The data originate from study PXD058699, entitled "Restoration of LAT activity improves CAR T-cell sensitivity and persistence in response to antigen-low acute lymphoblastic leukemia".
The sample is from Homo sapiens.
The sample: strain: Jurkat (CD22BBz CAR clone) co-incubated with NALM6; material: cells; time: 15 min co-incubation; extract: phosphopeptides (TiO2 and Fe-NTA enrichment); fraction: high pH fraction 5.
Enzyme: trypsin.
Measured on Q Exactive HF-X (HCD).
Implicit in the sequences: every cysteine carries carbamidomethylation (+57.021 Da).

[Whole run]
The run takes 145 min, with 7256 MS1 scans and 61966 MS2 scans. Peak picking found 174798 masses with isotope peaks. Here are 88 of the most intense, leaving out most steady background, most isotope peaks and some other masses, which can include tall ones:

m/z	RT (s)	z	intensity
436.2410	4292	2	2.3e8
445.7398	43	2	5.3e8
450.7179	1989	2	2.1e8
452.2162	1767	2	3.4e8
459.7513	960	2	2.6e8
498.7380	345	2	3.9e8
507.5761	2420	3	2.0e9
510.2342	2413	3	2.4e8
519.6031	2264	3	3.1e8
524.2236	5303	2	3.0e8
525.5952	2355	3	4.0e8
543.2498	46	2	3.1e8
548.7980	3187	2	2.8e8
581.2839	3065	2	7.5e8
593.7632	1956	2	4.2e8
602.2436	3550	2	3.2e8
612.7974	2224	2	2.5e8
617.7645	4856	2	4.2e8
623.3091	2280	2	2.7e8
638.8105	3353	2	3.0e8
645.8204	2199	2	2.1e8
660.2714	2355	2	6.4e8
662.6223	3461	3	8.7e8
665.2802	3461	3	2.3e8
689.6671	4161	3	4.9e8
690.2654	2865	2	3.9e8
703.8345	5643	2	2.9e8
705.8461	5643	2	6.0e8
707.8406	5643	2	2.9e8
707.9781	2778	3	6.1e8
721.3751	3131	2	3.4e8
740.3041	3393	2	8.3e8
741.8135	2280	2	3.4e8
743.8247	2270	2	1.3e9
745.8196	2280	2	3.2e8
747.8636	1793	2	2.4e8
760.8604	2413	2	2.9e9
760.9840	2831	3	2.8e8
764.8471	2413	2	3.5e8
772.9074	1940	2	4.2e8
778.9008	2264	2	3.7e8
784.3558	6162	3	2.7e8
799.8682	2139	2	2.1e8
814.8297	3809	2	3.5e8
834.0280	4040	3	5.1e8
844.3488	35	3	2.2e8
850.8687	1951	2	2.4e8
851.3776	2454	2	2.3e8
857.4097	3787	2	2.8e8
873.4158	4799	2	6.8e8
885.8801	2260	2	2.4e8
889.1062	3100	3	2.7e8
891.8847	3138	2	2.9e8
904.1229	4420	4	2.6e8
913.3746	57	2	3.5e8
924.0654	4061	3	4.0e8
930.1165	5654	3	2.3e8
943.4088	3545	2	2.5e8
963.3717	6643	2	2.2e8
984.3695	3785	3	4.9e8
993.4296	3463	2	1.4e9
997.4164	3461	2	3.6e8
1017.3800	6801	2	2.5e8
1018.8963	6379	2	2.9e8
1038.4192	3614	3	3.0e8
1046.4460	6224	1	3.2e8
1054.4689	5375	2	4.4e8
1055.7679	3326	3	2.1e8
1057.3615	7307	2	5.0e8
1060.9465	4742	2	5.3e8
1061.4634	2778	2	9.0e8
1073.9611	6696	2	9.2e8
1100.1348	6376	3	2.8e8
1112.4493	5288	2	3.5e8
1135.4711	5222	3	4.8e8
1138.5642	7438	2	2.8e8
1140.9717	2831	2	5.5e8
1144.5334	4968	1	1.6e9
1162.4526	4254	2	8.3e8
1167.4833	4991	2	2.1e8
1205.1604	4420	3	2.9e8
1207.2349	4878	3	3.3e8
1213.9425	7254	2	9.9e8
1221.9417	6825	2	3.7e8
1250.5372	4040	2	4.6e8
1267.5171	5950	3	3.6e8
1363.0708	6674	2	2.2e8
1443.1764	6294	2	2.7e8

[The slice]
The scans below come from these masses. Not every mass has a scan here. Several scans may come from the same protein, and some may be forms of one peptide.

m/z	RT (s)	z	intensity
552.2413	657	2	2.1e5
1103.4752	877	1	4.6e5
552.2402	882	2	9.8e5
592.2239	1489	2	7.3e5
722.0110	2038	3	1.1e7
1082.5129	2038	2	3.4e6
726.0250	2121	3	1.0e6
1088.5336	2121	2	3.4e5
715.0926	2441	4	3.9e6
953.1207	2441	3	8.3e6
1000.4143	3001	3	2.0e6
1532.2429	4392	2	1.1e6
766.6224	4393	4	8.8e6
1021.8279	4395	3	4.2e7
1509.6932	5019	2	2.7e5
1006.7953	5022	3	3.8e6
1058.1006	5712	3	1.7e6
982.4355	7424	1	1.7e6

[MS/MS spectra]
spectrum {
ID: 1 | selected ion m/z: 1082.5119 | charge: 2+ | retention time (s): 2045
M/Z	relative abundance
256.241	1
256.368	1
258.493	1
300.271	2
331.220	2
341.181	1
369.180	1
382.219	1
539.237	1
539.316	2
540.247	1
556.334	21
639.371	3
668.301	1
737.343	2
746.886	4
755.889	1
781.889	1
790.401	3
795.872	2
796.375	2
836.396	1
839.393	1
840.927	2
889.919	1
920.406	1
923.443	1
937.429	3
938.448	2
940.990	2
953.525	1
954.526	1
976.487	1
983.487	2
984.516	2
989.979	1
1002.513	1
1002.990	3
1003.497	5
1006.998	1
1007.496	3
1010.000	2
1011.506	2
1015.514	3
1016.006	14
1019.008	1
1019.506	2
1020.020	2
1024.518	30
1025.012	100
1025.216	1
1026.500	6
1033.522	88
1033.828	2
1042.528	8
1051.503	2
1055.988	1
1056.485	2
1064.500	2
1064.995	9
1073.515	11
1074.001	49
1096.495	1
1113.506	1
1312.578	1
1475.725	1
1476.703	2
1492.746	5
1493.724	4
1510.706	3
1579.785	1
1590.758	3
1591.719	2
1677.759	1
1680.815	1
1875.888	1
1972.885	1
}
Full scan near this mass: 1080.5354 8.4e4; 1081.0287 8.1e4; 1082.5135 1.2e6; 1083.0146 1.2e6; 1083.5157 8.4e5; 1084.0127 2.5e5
Peptide: QGSITSPQANEQSVT(+79.97)PQRR
Conf.: probable, 95%
Fragment annotation:
y2: 331.220
b4-NH3: 369.180
internal PQR: 382.219
y4: 556.334
y5-H3PO4: 639.371
internal PQANEQ: 668.301
y5: 737.343
y13-H3PO4(2+): 746.886
y14-H3PO4(2+): 790.401
y13(2+): 795.872
y13(2+) M+1: 796.375
y14(2+): 839.393
y15-H3PO4(2+): 840.927
y15(2+): 889.919
y7: 923.443
y17-H3PO4(2+): 940.990
y8-H3PO4: 953.525
y17(2+): 989.979
prec-H3PO4(2+): 1033.522
y8: 1051.503
prec-H2O(2+): 1073.515
prec-NH3(2+): 1074.001
b11-NH3: 1096.495
b11: 1113.506
y13-H3PO4: 1492.746
b15-H3PO4: 1510.706
y14-H3PO4: 1579.785
y13: 1590.758
y14: 1677.759
y15-H3PO4: 1680.815
b18-NH3: 1972.885

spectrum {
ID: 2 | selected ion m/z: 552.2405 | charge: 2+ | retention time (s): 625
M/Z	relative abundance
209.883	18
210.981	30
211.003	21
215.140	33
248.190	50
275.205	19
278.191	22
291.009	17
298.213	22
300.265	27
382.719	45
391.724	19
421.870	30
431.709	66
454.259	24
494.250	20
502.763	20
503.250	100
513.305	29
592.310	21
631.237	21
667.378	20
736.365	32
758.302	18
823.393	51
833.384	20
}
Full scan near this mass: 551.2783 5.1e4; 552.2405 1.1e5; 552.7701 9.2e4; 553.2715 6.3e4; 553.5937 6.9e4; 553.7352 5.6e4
Peptide: S(+79.97)LSGSSPCPK(+4.03)
Conf.: likely, 70%
Fragment annotation:
y2: 248.190
prec-H3PO4(2+): 503.250
y5: 592.310
y7: 736.365
b8-H3PO4: 758.302
y8: 823.393

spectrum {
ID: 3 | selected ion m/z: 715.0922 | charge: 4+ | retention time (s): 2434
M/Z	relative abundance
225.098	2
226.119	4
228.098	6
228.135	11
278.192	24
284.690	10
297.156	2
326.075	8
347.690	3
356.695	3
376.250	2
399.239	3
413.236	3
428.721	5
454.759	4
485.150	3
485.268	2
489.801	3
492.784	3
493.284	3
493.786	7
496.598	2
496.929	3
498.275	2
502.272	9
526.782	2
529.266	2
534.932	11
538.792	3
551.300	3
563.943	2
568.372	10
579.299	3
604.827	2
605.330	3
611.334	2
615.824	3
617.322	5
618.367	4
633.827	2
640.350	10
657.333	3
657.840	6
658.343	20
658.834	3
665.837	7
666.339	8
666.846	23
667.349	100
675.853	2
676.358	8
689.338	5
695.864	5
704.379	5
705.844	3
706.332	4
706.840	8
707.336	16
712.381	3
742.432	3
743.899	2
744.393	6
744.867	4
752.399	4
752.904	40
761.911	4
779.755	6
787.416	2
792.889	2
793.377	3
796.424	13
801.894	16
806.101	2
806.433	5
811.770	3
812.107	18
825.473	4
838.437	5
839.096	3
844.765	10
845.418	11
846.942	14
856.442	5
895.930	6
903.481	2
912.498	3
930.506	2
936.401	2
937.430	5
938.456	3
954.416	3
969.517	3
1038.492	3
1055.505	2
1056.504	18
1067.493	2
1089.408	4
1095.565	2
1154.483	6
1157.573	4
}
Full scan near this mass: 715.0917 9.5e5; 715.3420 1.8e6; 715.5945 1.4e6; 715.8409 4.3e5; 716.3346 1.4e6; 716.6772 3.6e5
Peptide: SGT(+79.97)PPR(+6.02)QGSITSPQANEQSVT(+79.97)PQR(+6.02)R(+6.02)
Conf.: possible, 40%
Other possibilities: SGT(+79.97)PPR(+6.02)QGSITSPQANEQS(+79.97)VTPQR(+6.02)R(+6.02) [unlikely, 20%]; S(+79.97)GTPPR(+6.02)QGSITSPQANEQSVT(+79.97)PQR(+6.02)R(+6.02) [unlikely, 20%]; S(+79.97)GTPPR(+6.02)QGSITSPQANEQS(+79.97)VTPQR(+6.02)R(+6.02) [unlikely, 10%]
Fragment annotation under the best match:
b3-H3PO4: 228.098
y4(2+): 284.690
internal PQA: 297.156
b3: 326.075
b7-H3PO4(2+): 356.695
b9-H3PO4(2+): 428.721
b10-H3PO4(2+): 485.268
y13(3+): 534.932
y14(3+): 563.943
y4: 568.372
b12-H3PO4(2+): 579.299
y10-H3PO4(2+): 604.827
y10-H3PO4(2+) M+1: 605.330
y22(4+): 633.827
y11-H3PO4(2+): 640.350
y11(2+): 689.338
y12-H3PO4(2+): 704.379
b7-H3PO4: 712.381
y13-H3PO4(2+): 752.904
y13-H2O(2+): 792.889
y13-NH3(2+): 793.377
y14-H3PO4(2+): 796.424
y13(2+): 801.894
y22(3+): 844.765
y14(2+): 845.418
y15-H3PO4(2+): 846.942
b9-H3PO4: 856.442
y15(2+): 895.930
y16-H3PO4(2+): 903.481
b9-H2O: 936.401
b9: 954.416
b10-H3PO4: 969.517
b10: 1067.493

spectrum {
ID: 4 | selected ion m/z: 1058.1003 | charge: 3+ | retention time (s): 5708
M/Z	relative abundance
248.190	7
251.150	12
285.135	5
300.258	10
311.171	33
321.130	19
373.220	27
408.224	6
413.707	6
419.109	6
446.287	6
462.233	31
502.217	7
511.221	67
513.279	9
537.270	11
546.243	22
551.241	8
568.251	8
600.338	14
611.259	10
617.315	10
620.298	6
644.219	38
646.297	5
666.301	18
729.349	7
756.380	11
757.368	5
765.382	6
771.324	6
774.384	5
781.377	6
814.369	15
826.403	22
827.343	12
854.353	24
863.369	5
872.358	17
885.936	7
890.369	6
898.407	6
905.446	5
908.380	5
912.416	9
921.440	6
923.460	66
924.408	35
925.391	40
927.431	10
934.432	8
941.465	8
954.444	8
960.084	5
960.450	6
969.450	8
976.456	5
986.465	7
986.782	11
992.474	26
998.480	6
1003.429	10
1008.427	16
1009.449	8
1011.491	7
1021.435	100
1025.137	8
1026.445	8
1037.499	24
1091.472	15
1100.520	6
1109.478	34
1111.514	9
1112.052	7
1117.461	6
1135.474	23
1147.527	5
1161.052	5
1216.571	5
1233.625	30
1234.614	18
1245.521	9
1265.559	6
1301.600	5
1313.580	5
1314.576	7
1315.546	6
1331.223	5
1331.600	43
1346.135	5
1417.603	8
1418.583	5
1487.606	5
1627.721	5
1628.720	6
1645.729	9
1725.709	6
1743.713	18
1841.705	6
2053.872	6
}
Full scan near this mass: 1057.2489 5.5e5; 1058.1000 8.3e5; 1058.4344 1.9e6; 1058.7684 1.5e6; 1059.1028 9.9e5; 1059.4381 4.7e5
Peptide: HGGS(+79.97)PQPLATT(+79.97)PLS(+79.97)QEPVNPPSEAS(+79.97)PTR
Conf.: probable, 90%
Fragment annotation:
internal PVN: 311.171
b4-H3PO4: 321.130
y3: 373.220
internal PVNP: 408.224
y8-H3PO4(2+): 413.707
b4: 419.109
y9-H3PO4(2+): 462.233
y9-H2O(2+): 502.217
y9(2+): 511.221
y5-H3PO4: 513.279
b6-H3PO4: 546.243
y10(2+): 568.251
y5: 611.259
y12-H3PO4(2+): 617.315
b6: 644.219
y12(2+): 666.301
y7-H3PO4: 729.349
b8-H3PO4: 756.380
y8-H3PO4: 826.403
y7: 827.343
b8: 854.353
b16-H3PO4(2+): 872.358
b9-NH3: 908.380
y9-H3PO4: 923.460
b9: 925.391
y17-H3PO4(2+): 934.432
y9-H2O: 1003.429
b10-H2O: 1008.427
y9: 1021.435
b10: 1026.445
y10-H3PO4: 1037.499
b11-H3PO4: 1109.478
y10-H2O: 1117.461
y10: 1135.474
y12-H3PO4: 1233.625
y12-H2O: 1313.580
y12-NH3: 1314.576
y12: 1331.600
b13: 1417.603
b16-H3PO4: 1743.713
b16: 1841.705
b19-H3PO4: 2053.872

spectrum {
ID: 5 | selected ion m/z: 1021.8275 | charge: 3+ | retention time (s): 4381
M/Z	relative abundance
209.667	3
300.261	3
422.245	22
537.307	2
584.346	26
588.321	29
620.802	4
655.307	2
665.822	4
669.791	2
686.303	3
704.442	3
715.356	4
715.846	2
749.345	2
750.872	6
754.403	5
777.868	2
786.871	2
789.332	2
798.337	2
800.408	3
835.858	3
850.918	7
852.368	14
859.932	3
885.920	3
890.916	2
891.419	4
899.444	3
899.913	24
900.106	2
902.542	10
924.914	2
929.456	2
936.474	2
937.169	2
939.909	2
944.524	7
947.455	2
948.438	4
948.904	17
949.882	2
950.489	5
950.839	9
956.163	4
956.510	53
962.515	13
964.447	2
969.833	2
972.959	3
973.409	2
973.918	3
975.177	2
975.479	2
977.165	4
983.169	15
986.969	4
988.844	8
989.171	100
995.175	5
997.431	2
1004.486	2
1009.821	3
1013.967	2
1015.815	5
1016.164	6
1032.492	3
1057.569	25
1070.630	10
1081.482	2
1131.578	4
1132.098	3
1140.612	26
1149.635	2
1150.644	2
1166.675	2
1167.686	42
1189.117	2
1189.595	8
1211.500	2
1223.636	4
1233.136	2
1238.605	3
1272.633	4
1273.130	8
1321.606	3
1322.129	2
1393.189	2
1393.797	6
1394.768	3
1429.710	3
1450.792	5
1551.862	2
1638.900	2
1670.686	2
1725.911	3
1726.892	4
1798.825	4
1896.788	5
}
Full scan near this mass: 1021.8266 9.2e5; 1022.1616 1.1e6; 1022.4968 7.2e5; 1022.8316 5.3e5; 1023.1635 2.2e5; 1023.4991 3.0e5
Peptide: SATR(+6.02)PS(+79.97)PS(+79.97)PER(+6.02)SSTGPEPPAPTPLLAER(+6.02)
Conf.: confident, 99%
Fragment annotation:
b4: 422.245
y11(2+): 584.346
b6-H3PO4: 588.321
b11-H3PO4(2+): 620.802
b11(2+): 669.791
b6: 686.303
y6: 704.442
b15-H3PO4(2+): 786.871
b14-H2O(2+): 798.337
b15(2+): 835.858
b8-H3PO4: 852.368
b17-H3PO4(2+): 899.913
y8: 902.542
b17-H2O(2+): 939.909
y18(2+): 944.524
b18-H3PO4(2+): 948.438
b17(2+): 948.904
prec-H3PO4(3+): 989.171
b18(2+): 997.431
prec-H2O(3+): 1015.815
prec-NH3(3+): 1016.164
b20-H3PO4(2+): 1032.492
y20(2+): 1057.569
y10: 1070.630
b20(2+): 1081.482
y22-H3PO4(2+): 1140.612
y11-NH3: 1150.644
y11: 1167.686
y22(2+): 1189.595
y24-H3PO4(2+): 1272.633
y24-H3PO4(2+) M+1: 1273.130
y24(2+): 1321.606
b27-H3PO4(2+): 1393.189
y13: 1393.797
y14: 1450.792
y15: 1551.862
y16: 1638.900
b15: 1670.686
y17: 1725.911
b17-H3PO4: 1798.825
b17: 1896.788

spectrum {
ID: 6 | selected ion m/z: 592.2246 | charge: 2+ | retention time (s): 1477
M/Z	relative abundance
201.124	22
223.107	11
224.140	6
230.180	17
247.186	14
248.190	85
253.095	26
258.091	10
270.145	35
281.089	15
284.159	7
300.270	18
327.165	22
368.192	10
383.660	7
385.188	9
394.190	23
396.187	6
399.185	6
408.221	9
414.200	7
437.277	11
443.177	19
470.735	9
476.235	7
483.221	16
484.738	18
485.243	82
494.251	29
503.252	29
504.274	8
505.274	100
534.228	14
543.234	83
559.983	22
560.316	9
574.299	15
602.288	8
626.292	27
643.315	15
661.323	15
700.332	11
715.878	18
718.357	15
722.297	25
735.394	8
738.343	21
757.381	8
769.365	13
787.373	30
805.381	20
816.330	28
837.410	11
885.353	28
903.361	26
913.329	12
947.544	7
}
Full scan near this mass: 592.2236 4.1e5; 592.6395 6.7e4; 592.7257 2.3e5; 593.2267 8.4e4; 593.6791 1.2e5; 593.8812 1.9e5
Peptide: S(+79.97)LSGSS(+79.97)PCPK(+4.03)
Conf.: probable, 85%
Other possibilities: SLS(+79.97)GSS(+79.97)PCPK(+4.03) [unlikely, 15%]
Fragment annotation under the best match:
internal LS: 201.124
y2-H2O: 230.180
y2: 248.190
a2: 253.095
internal PC: 258.091
b3-H3PO4: 270.145
b2: 281.089
b4-H3PO4: 327.165
y3: 408.221
b5-H3PO4: 414.200
y8-H2O(2+): 443.177
y4: 505.274
prec-H3PO4(2+): 543.234
y5-H3PO4: 574.299
y6-H3PO4: 661.323
y8-H3PO4: 805.381
y7: 816.330
y8-H2O: 885.353
y8: 903.361

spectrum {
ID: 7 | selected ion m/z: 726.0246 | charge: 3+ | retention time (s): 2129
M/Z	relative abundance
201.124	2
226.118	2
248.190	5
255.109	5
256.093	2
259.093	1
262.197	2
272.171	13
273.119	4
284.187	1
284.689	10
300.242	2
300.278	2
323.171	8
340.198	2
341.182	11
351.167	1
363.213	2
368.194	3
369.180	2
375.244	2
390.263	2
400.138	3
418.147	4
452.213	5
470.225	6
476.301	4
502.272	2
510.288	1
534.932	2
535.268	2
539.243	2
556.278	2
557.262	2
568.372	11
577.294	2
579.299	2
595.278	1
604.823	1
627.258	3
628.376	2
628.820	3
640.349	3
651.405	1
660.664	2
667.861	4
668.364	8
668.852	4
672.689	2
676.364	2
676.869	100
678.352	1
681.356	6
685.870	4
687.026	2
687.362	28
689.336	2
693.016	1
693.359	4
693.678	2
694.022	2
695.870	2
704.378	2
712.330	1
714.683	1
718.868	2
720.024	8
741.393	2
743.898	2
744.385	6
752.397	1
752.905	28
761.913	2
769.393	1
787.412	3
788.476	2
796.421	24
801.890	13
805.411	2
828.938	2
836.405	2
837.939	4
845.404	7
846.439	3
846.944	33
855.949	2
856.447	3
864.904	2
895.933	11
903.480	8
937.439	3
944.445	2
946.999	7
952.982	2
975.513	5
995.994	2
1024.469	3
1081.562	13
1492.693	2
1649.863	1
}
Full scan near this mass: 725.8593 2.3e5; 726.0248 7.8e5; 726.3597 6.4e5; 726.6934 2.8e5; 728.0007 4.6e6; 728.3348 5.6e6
Against scan 1, the neutral mass is about 12.04 Da heavier. Shifted by that mass, divided by the ion's charge: scan 1's y4 to 568.372, y13(2+) to 801.890, y14(2+) to 845.404, y15(2+) to 895.933, y17(2+) to 995.994.
Peptide: QGSITSPQANEQSVT(+79.97)PQR(+6.02)R(+6.02)
Conf.: probable, 85%
Other possibilities: QGSITSPQANEQS(+79.97)VTPQR(+6.02)R(+6.02) [unlikely, 15%]
Fragment annotation under the best match:
b3-H2O: 255.109
b3-NH3: 256.093
b3: 273.119
y4(2+): 284.689
b4-H2O: 368.194
b4-NH3: 369.180
b5-NH3: 470.225
b6-H2O: 556.278
b6-NH3: 557.262
y4: 568.372
y10-H3PO4(2+): 604.823
y11-H3PO4(2+): 640.349
y5-H3PO4: 651.405
y11(2+): 689.336
prec-H3PO4(3+): 693.359
y12-H3PO4(2+): 704.378
prec-H2O(3+): 720.024
y13-H3PO4(2+): 752.905
y14-H3PO4(2+): 796.421
y13(2+): 801.890
y14-H2O(2+): 836.405
y14(2+): 845.404
y15-H3PO4(2+): 846.944
y15(2+): 895.933
y16-H3PO4(2+): 903.480
y17-H3PO4(2+): 946.999
y18-H3PO4(2+): 975.513
y17(2+): 995.994

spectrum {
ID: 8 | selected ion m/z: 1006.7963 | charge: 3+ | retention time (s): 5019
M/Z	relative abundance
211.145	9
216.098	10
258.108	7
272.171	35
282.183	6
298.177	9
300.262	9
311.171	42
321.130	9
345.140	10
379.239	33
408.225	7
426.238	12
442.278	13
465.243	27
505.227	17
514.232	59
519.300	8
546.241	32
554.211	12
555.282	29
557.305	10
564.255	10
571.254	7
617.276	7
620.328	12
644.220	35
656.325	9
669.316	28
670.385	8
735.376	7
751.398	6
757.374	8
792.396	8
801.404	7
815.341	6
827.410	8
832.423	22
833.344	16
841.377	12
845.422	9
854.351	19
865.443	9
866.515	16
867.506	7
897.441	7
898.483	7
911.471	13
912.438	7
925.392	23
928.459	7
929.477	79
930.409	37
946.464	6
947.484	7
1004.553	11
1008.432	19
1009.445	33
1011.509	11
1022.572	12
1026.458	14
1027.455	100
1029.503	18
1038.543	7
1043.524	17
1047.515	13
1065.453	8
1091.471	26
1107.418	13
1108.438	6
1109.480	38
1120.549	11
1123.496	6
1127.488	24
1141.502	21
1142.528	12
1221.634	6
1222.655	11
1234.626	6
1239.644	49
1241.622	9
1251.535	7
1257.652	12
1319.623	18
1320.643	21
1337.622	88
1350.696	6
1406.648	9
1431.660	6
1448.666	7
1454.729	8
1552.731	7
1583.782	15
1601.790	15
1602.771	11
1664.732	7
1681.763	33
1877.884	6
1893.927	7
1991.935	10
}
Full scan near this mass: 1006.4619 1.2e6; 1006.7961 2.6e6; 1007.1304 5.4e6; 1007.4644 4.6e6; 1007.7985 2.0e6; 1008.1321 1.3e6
Relative to scan 4, this peptide measures about 153.91 Da lighter. Shared peaks include that scan's b6, b8, b9 and b10.
Peptide: HGGS(+79.97)PQPLATTPLSQEPVNPPSEAS(+79.97)PTR(+6.02)
Conf.: confident, 98%
Fragment annotation:
internal PL: 211.145
internal SQ: 216.098
internal QE: 258.108
y2: 282.183
internal PLS: 298.177
internal PVN: 311.171
b4-H3PO4: 321.130
internal SQE: 345.140
y3: 379.239
internal PVNP: 408.225
internal PLSQ: 426.238
y9-H3PO4(2+): 465.243
y9-H2O(2+): 505.227
y9(2+): 514.232
y5-H3PO4: 519.300
y4: 546.241
internal PLSQE: 555.282
b11(2+): 564.255
y10(2+): 571.254
y5: 617.276
b13-H3PO4(2+): 620.328
b6: 644.220
b13(2+): 669.316
y7-H3PO4: 735.376
b16-H3PO4(2+): 792.396
y7-H2O: 815.341
b9-H3PO4: 827.410
y8-H3PO4: 832.423
y7: 833.344
b16(2+): 841.377
b8: 854.351
b9: 925.392
b10-H3PO4: 928.459
y9-H3PO4: 929.477
y8: 930.409
y17(2+): 946.464
b19-H3PO4(2+): 947.484
b10-H2O: 1008.432
y9-H2O: 1009.445
b10: 1026.458
y9: 1027.455
b11-H3PO4: 1029.503
y10-H3PO4: 1043.524
y19(2+): 1047.515
b11-H2O: 1109.480
y10-H2O: 1123.496
b11: 1127.488
y10: 1141.502
b13-H3PO4: 1239.644
b13-H2O: 1319.623
b13: 1337.622
b14-H2O: 1406.648
y13-H2O: 1448.666
b15-H3PO4: 1454.729
b15: 1552.731
b16-H3PO4: 1583.782
b16-NH3: 1664.732
b16: 1681.763
b18: 1877.884
b19-H3PO4: 1893.927
b19: 1991.935

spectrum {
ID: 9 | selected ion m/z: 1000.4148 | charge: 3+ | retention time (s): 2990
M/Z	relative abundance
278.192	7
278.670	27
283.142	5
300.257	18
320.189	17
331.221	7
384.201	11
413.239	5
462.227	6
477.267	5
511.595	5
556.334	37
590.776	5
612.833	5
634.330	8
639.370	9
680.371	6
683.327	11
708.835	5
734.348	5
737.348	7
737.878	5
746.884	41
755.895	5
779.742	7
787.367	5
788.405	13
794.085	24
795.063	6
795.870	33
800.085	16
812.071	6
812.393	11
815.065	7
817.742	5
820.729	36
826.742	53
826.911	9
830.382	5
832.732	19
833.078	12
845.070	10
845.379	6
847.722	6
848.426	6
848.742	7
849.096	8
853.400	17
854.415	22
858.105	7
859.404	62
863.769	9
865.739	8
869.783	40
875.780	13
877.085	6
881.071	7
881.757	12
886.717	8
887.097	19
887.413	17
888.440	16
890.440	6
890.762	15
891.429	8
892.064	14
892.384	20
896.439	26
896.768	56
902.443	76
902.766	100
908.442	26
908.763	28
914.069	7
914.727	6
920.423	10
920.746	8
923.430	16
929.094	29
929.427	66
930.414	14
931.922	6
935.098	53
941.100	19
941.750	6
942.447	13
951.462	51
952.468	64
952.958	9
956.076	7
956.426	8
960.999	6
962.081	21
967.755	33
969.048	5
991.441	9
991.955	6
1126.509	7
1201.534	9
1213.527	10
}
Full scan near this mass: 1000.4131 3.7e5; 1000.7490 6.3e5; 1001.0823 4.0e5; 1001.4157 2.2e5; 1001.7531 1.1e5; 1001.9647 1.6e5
Peptide: S(+79.97)GT(+79.97)PPRQGSITS(+79.97)PQANEQSVT(+79.97)PQRR
Conf.: unlikely, 35%
Other possibilities: SGT(+79.97)PPRQGS(+79.97)ITS(+79.97)PQANEQSVT(+79.97)PQRR [unlikely, 20%]; SGT(+79.97)PPRQGSIT(+79.97)S(+79.97)PQANEQSVT(+79.97)PQRR [unlikely, 15%]; S(+79.97)GTPPRQGS(+79.97)ITS(+79.97)PQANEQSVT(+79.97)PQRR [unlikely, 10%]
Fragment annotation under the best match:
y4(2+): 278.670
y5-H3PO4(2+): 320.189
y2: 331.221
y7-H3PO4(2+): 413.239
y7(2+): 462.227
y8-H3PO4(2+): 477.267
y4: 556.334
y9(2+): 590.776
y11-H3PO4(2+): 634.330
y5-H3PO4: 639.370
y11(2+): 683.327
y5: 737.348
y13-H3PO4(2+): 746.884
y13-NH3(2+): 787.367
y13(2+): 795.870
y14-H3PO4(2+): 830.382
prec-H3PO4(3+): 967.755

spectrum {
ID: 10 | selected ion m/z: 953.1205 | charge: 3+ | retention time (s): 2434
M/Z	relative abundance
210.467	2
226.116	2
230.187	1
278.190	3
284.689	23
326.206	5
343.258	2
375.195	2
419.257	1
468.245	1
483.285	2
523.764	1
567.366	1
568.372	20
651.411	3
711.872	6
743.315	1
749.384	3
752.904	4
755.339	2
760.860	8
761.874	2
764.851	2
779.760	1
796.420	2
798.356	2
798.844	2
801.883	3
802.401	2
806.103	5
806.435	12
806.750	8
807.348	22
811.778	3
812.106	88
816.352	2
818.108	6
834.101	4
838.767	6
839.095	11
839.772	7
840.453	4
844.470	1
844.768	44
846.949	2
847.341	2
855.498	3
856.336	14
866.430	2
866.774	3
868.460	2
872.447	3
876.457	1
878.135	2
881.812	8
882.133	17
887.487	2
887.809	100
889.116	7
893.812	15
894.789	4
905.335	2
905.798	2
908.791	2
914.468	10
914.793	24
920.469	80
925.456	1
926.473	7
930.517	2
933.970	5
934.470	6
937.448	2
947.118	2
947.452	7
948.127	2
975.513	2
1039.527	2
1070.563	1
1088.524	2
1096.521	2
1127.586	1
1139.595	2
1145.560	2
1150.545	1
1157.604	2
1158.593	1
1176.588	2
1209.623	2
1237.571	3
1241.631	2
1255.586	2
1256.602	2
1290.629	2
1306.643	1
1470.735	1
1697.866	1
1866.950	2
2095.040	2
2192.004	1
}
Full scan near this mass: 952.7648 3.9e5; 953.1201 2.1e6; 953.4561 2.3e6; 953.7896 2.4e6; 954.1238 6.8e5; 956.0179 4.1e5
Against scan 7, this peptide measures about 681.29 Da heavier. Shared peaks include scan 7's y4, y4(2+) and y13(2+).
Peptide: SGT(+79.97)PPR(+6.02)QGSITSPQANEQSVT(+79.97)PQR(+6.02)R(+6.02)
Conf.: possible, 55%
Other possibilities: S(+79.97)GTPPR(+6.02)QGSITSPQANEQSVT(+79.97)PQR(+6.02)R(+6.02) [unlikely, 35%]
Fragment annotation under the best match:
y4(2+): 284.689
y5-H3PO4(2+): 326.206
y2: 343.258
y5(2+): 375.195
y7-H3PO4(2+): 419.257
y7(2+): 468.245
y8-H3PO4(2+): 483.285
y8-NH3(2+): 523.764
y4: 568.372
y5-H3PO4: 651.411
y5: 749.384
y13-H3PO4(2+): 752.904
y14-H3PO4(2+): 796.420
y13(2+): 801.883
y22(3+): 844.768
y15-H3PO4(2+): 846.949
prec-H3PO4(3+): 920.469
prec-H2O(3+): 947.118
prec-NH3(3+): 947.452
y18-H3PO4(2+): 975.513
y19-H3PO4(2+): 1039.527
b11-H3PO4: 1070.563
y19(2+): 1088.524
b21-H3PO4(2+): 1096.521
b11-H2O: 1150.545
b12-H3PO4: 1157.604
y21-NH3(2+): 1209.623
b12-H2O: 1237.571
b12: 1255.586
y10: 1306.643
b21-H3PO4: 2192.004

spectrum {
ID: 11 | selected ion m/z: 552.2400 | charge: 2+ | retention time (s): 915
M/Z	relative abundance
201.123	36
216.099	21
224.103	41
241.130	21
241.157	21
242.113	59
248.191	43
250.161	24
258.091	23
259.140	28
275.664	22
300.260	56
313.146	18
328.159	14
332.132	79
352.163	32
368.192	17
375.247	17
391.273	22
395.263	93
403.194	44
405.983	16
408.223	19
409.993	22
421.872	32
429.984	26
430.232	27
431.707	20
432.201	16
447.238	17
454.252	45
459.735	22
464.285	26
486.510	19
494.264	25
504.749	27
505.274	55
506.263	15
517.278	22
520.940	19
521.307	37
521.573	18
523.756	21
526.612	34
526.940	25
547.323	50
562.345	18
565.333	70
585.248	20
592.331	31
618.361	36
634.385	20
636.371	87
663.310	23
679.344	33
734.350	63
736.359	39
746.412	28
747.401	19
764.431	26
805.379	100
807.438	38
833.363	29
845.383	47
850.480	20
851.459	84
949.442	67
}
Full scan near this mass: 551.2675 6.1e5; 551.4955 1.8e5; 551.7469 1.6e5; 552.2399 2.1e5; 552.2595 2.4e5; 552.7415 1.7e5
Against scan 6, this peptide measures about 79.97 Da lighter. The peaks in common include that scan's y2, y3 and y4. Moved by the same mass: that scan's b2 to 201.123, y7 to 736.359.
Peptide: SLS(+79.97)GSSPCPK(+4.03)
Conf.: confident, 98%
Fragment annotation:
b2: 201.123
y2: 248.191
y8-H3PO4(2+): 403.194
y3: 408.223
y9-H3PO4(2+): 459.735
y4: 505.274
y6: 679.344
y7: 736.359
y8-H3PO4: 805.379

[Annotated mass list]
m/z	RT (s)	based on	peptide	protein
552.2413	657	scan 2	S(+79.97)LSGSSPCPK(+4.03) (uncertain)	SRRM2, if the peptide is right
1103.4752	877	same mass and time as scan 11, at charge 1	SLS(+79.97)GSSPCPK(+4.03)	SRRM2
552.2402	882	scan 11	SLS(+79.97)GSSPCPK(+4.03)	SRRM2
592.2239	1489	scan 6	S(+79.97)LSGSS(+79.97)PCPK(+4.03) (site uncertain)	SRRM2
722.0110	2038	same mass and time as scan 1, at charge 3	QGSITSPQANEQSVT(+79.97)PQRR	SRRM2
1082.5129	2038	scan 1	QGSITSPQANEQSVT(+79.97)PQRR	SRRM2
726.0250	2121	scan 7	QGSITSPQANEQSVT(+79.97)PQR(+6.02)R(+6.02) (site uncertain)	SRRM2
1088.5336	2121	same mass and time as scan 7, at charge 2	QGSITSPQANEQSVT(+79.97)PQR(+6.02)R(+6.02) (site uncertain)	SRRM2
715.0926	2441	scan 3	SGT(+79.97)PPR(+6.02)QGSITSPQANEQSVT(+79.97)PQR(+6.02)R(+6.02) (site uncertain)	SRRM2
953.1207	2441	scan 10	SGT(+79.97)PPR(+6.02)QGSITSPQANEQSVT(+79.97)PQR(+6.02)R(+6.02) (site uncertain)	SRRM2
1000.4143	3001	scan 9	S(+79.97)GT(+79.97)PPRQGSITS(+79.97)PQANEQSVT(+79.97)PQRR (only a guess)	SRRM2, if the peptide is right
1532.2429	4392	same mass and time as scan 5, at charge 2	SATR(+6.02)PS(+79.97)PS(+79.97)PER(+6.02)SSTGPEPPAPTPLLAER(+6.02)	SRRM2
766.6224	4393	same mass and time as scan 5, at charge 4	SATR(+6.02)PS(+79.97)PS(+79.97)PER(+6.02)SSTGPEPPAPTPLLAER(+6.02)	SRRM2
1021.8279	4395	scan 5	SATR(+6.02)PS(+79.97)PS(+79.97)PER(+6.02)SSTGPEPPAPTPLLAER(+6.02)	SRRM2
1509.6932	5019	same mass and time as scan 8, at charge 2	HGGS(+79.97)PQPLATTPLSQEPVNPPSEAS(+79.97)PTR(+6.02)	SRRM2
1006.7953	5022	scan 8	HGGS(+79.97)PQPLATTPLSQEPVNPPSEAS(+79.97)PTR(+6.02)	SRRM2
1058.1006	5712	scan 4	HGGS(+79.97)PQPLATT(+79.97)PLS(+79.97)QEPVNPPSEAS(+79.97)PTR	SRRM2
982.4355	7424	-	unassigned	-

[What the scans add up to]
- Scans 1, 3, 4, 5, 6, 7, 8, 10 and 11: 5 peptides of Serine/arginine repetitive matrix protein 2 (SRRM2, Q9UQ35). These scans cover residues 346-401, 778-787 and 846-870 of its 2752 residues. Scans 2 and 9 may belong here too.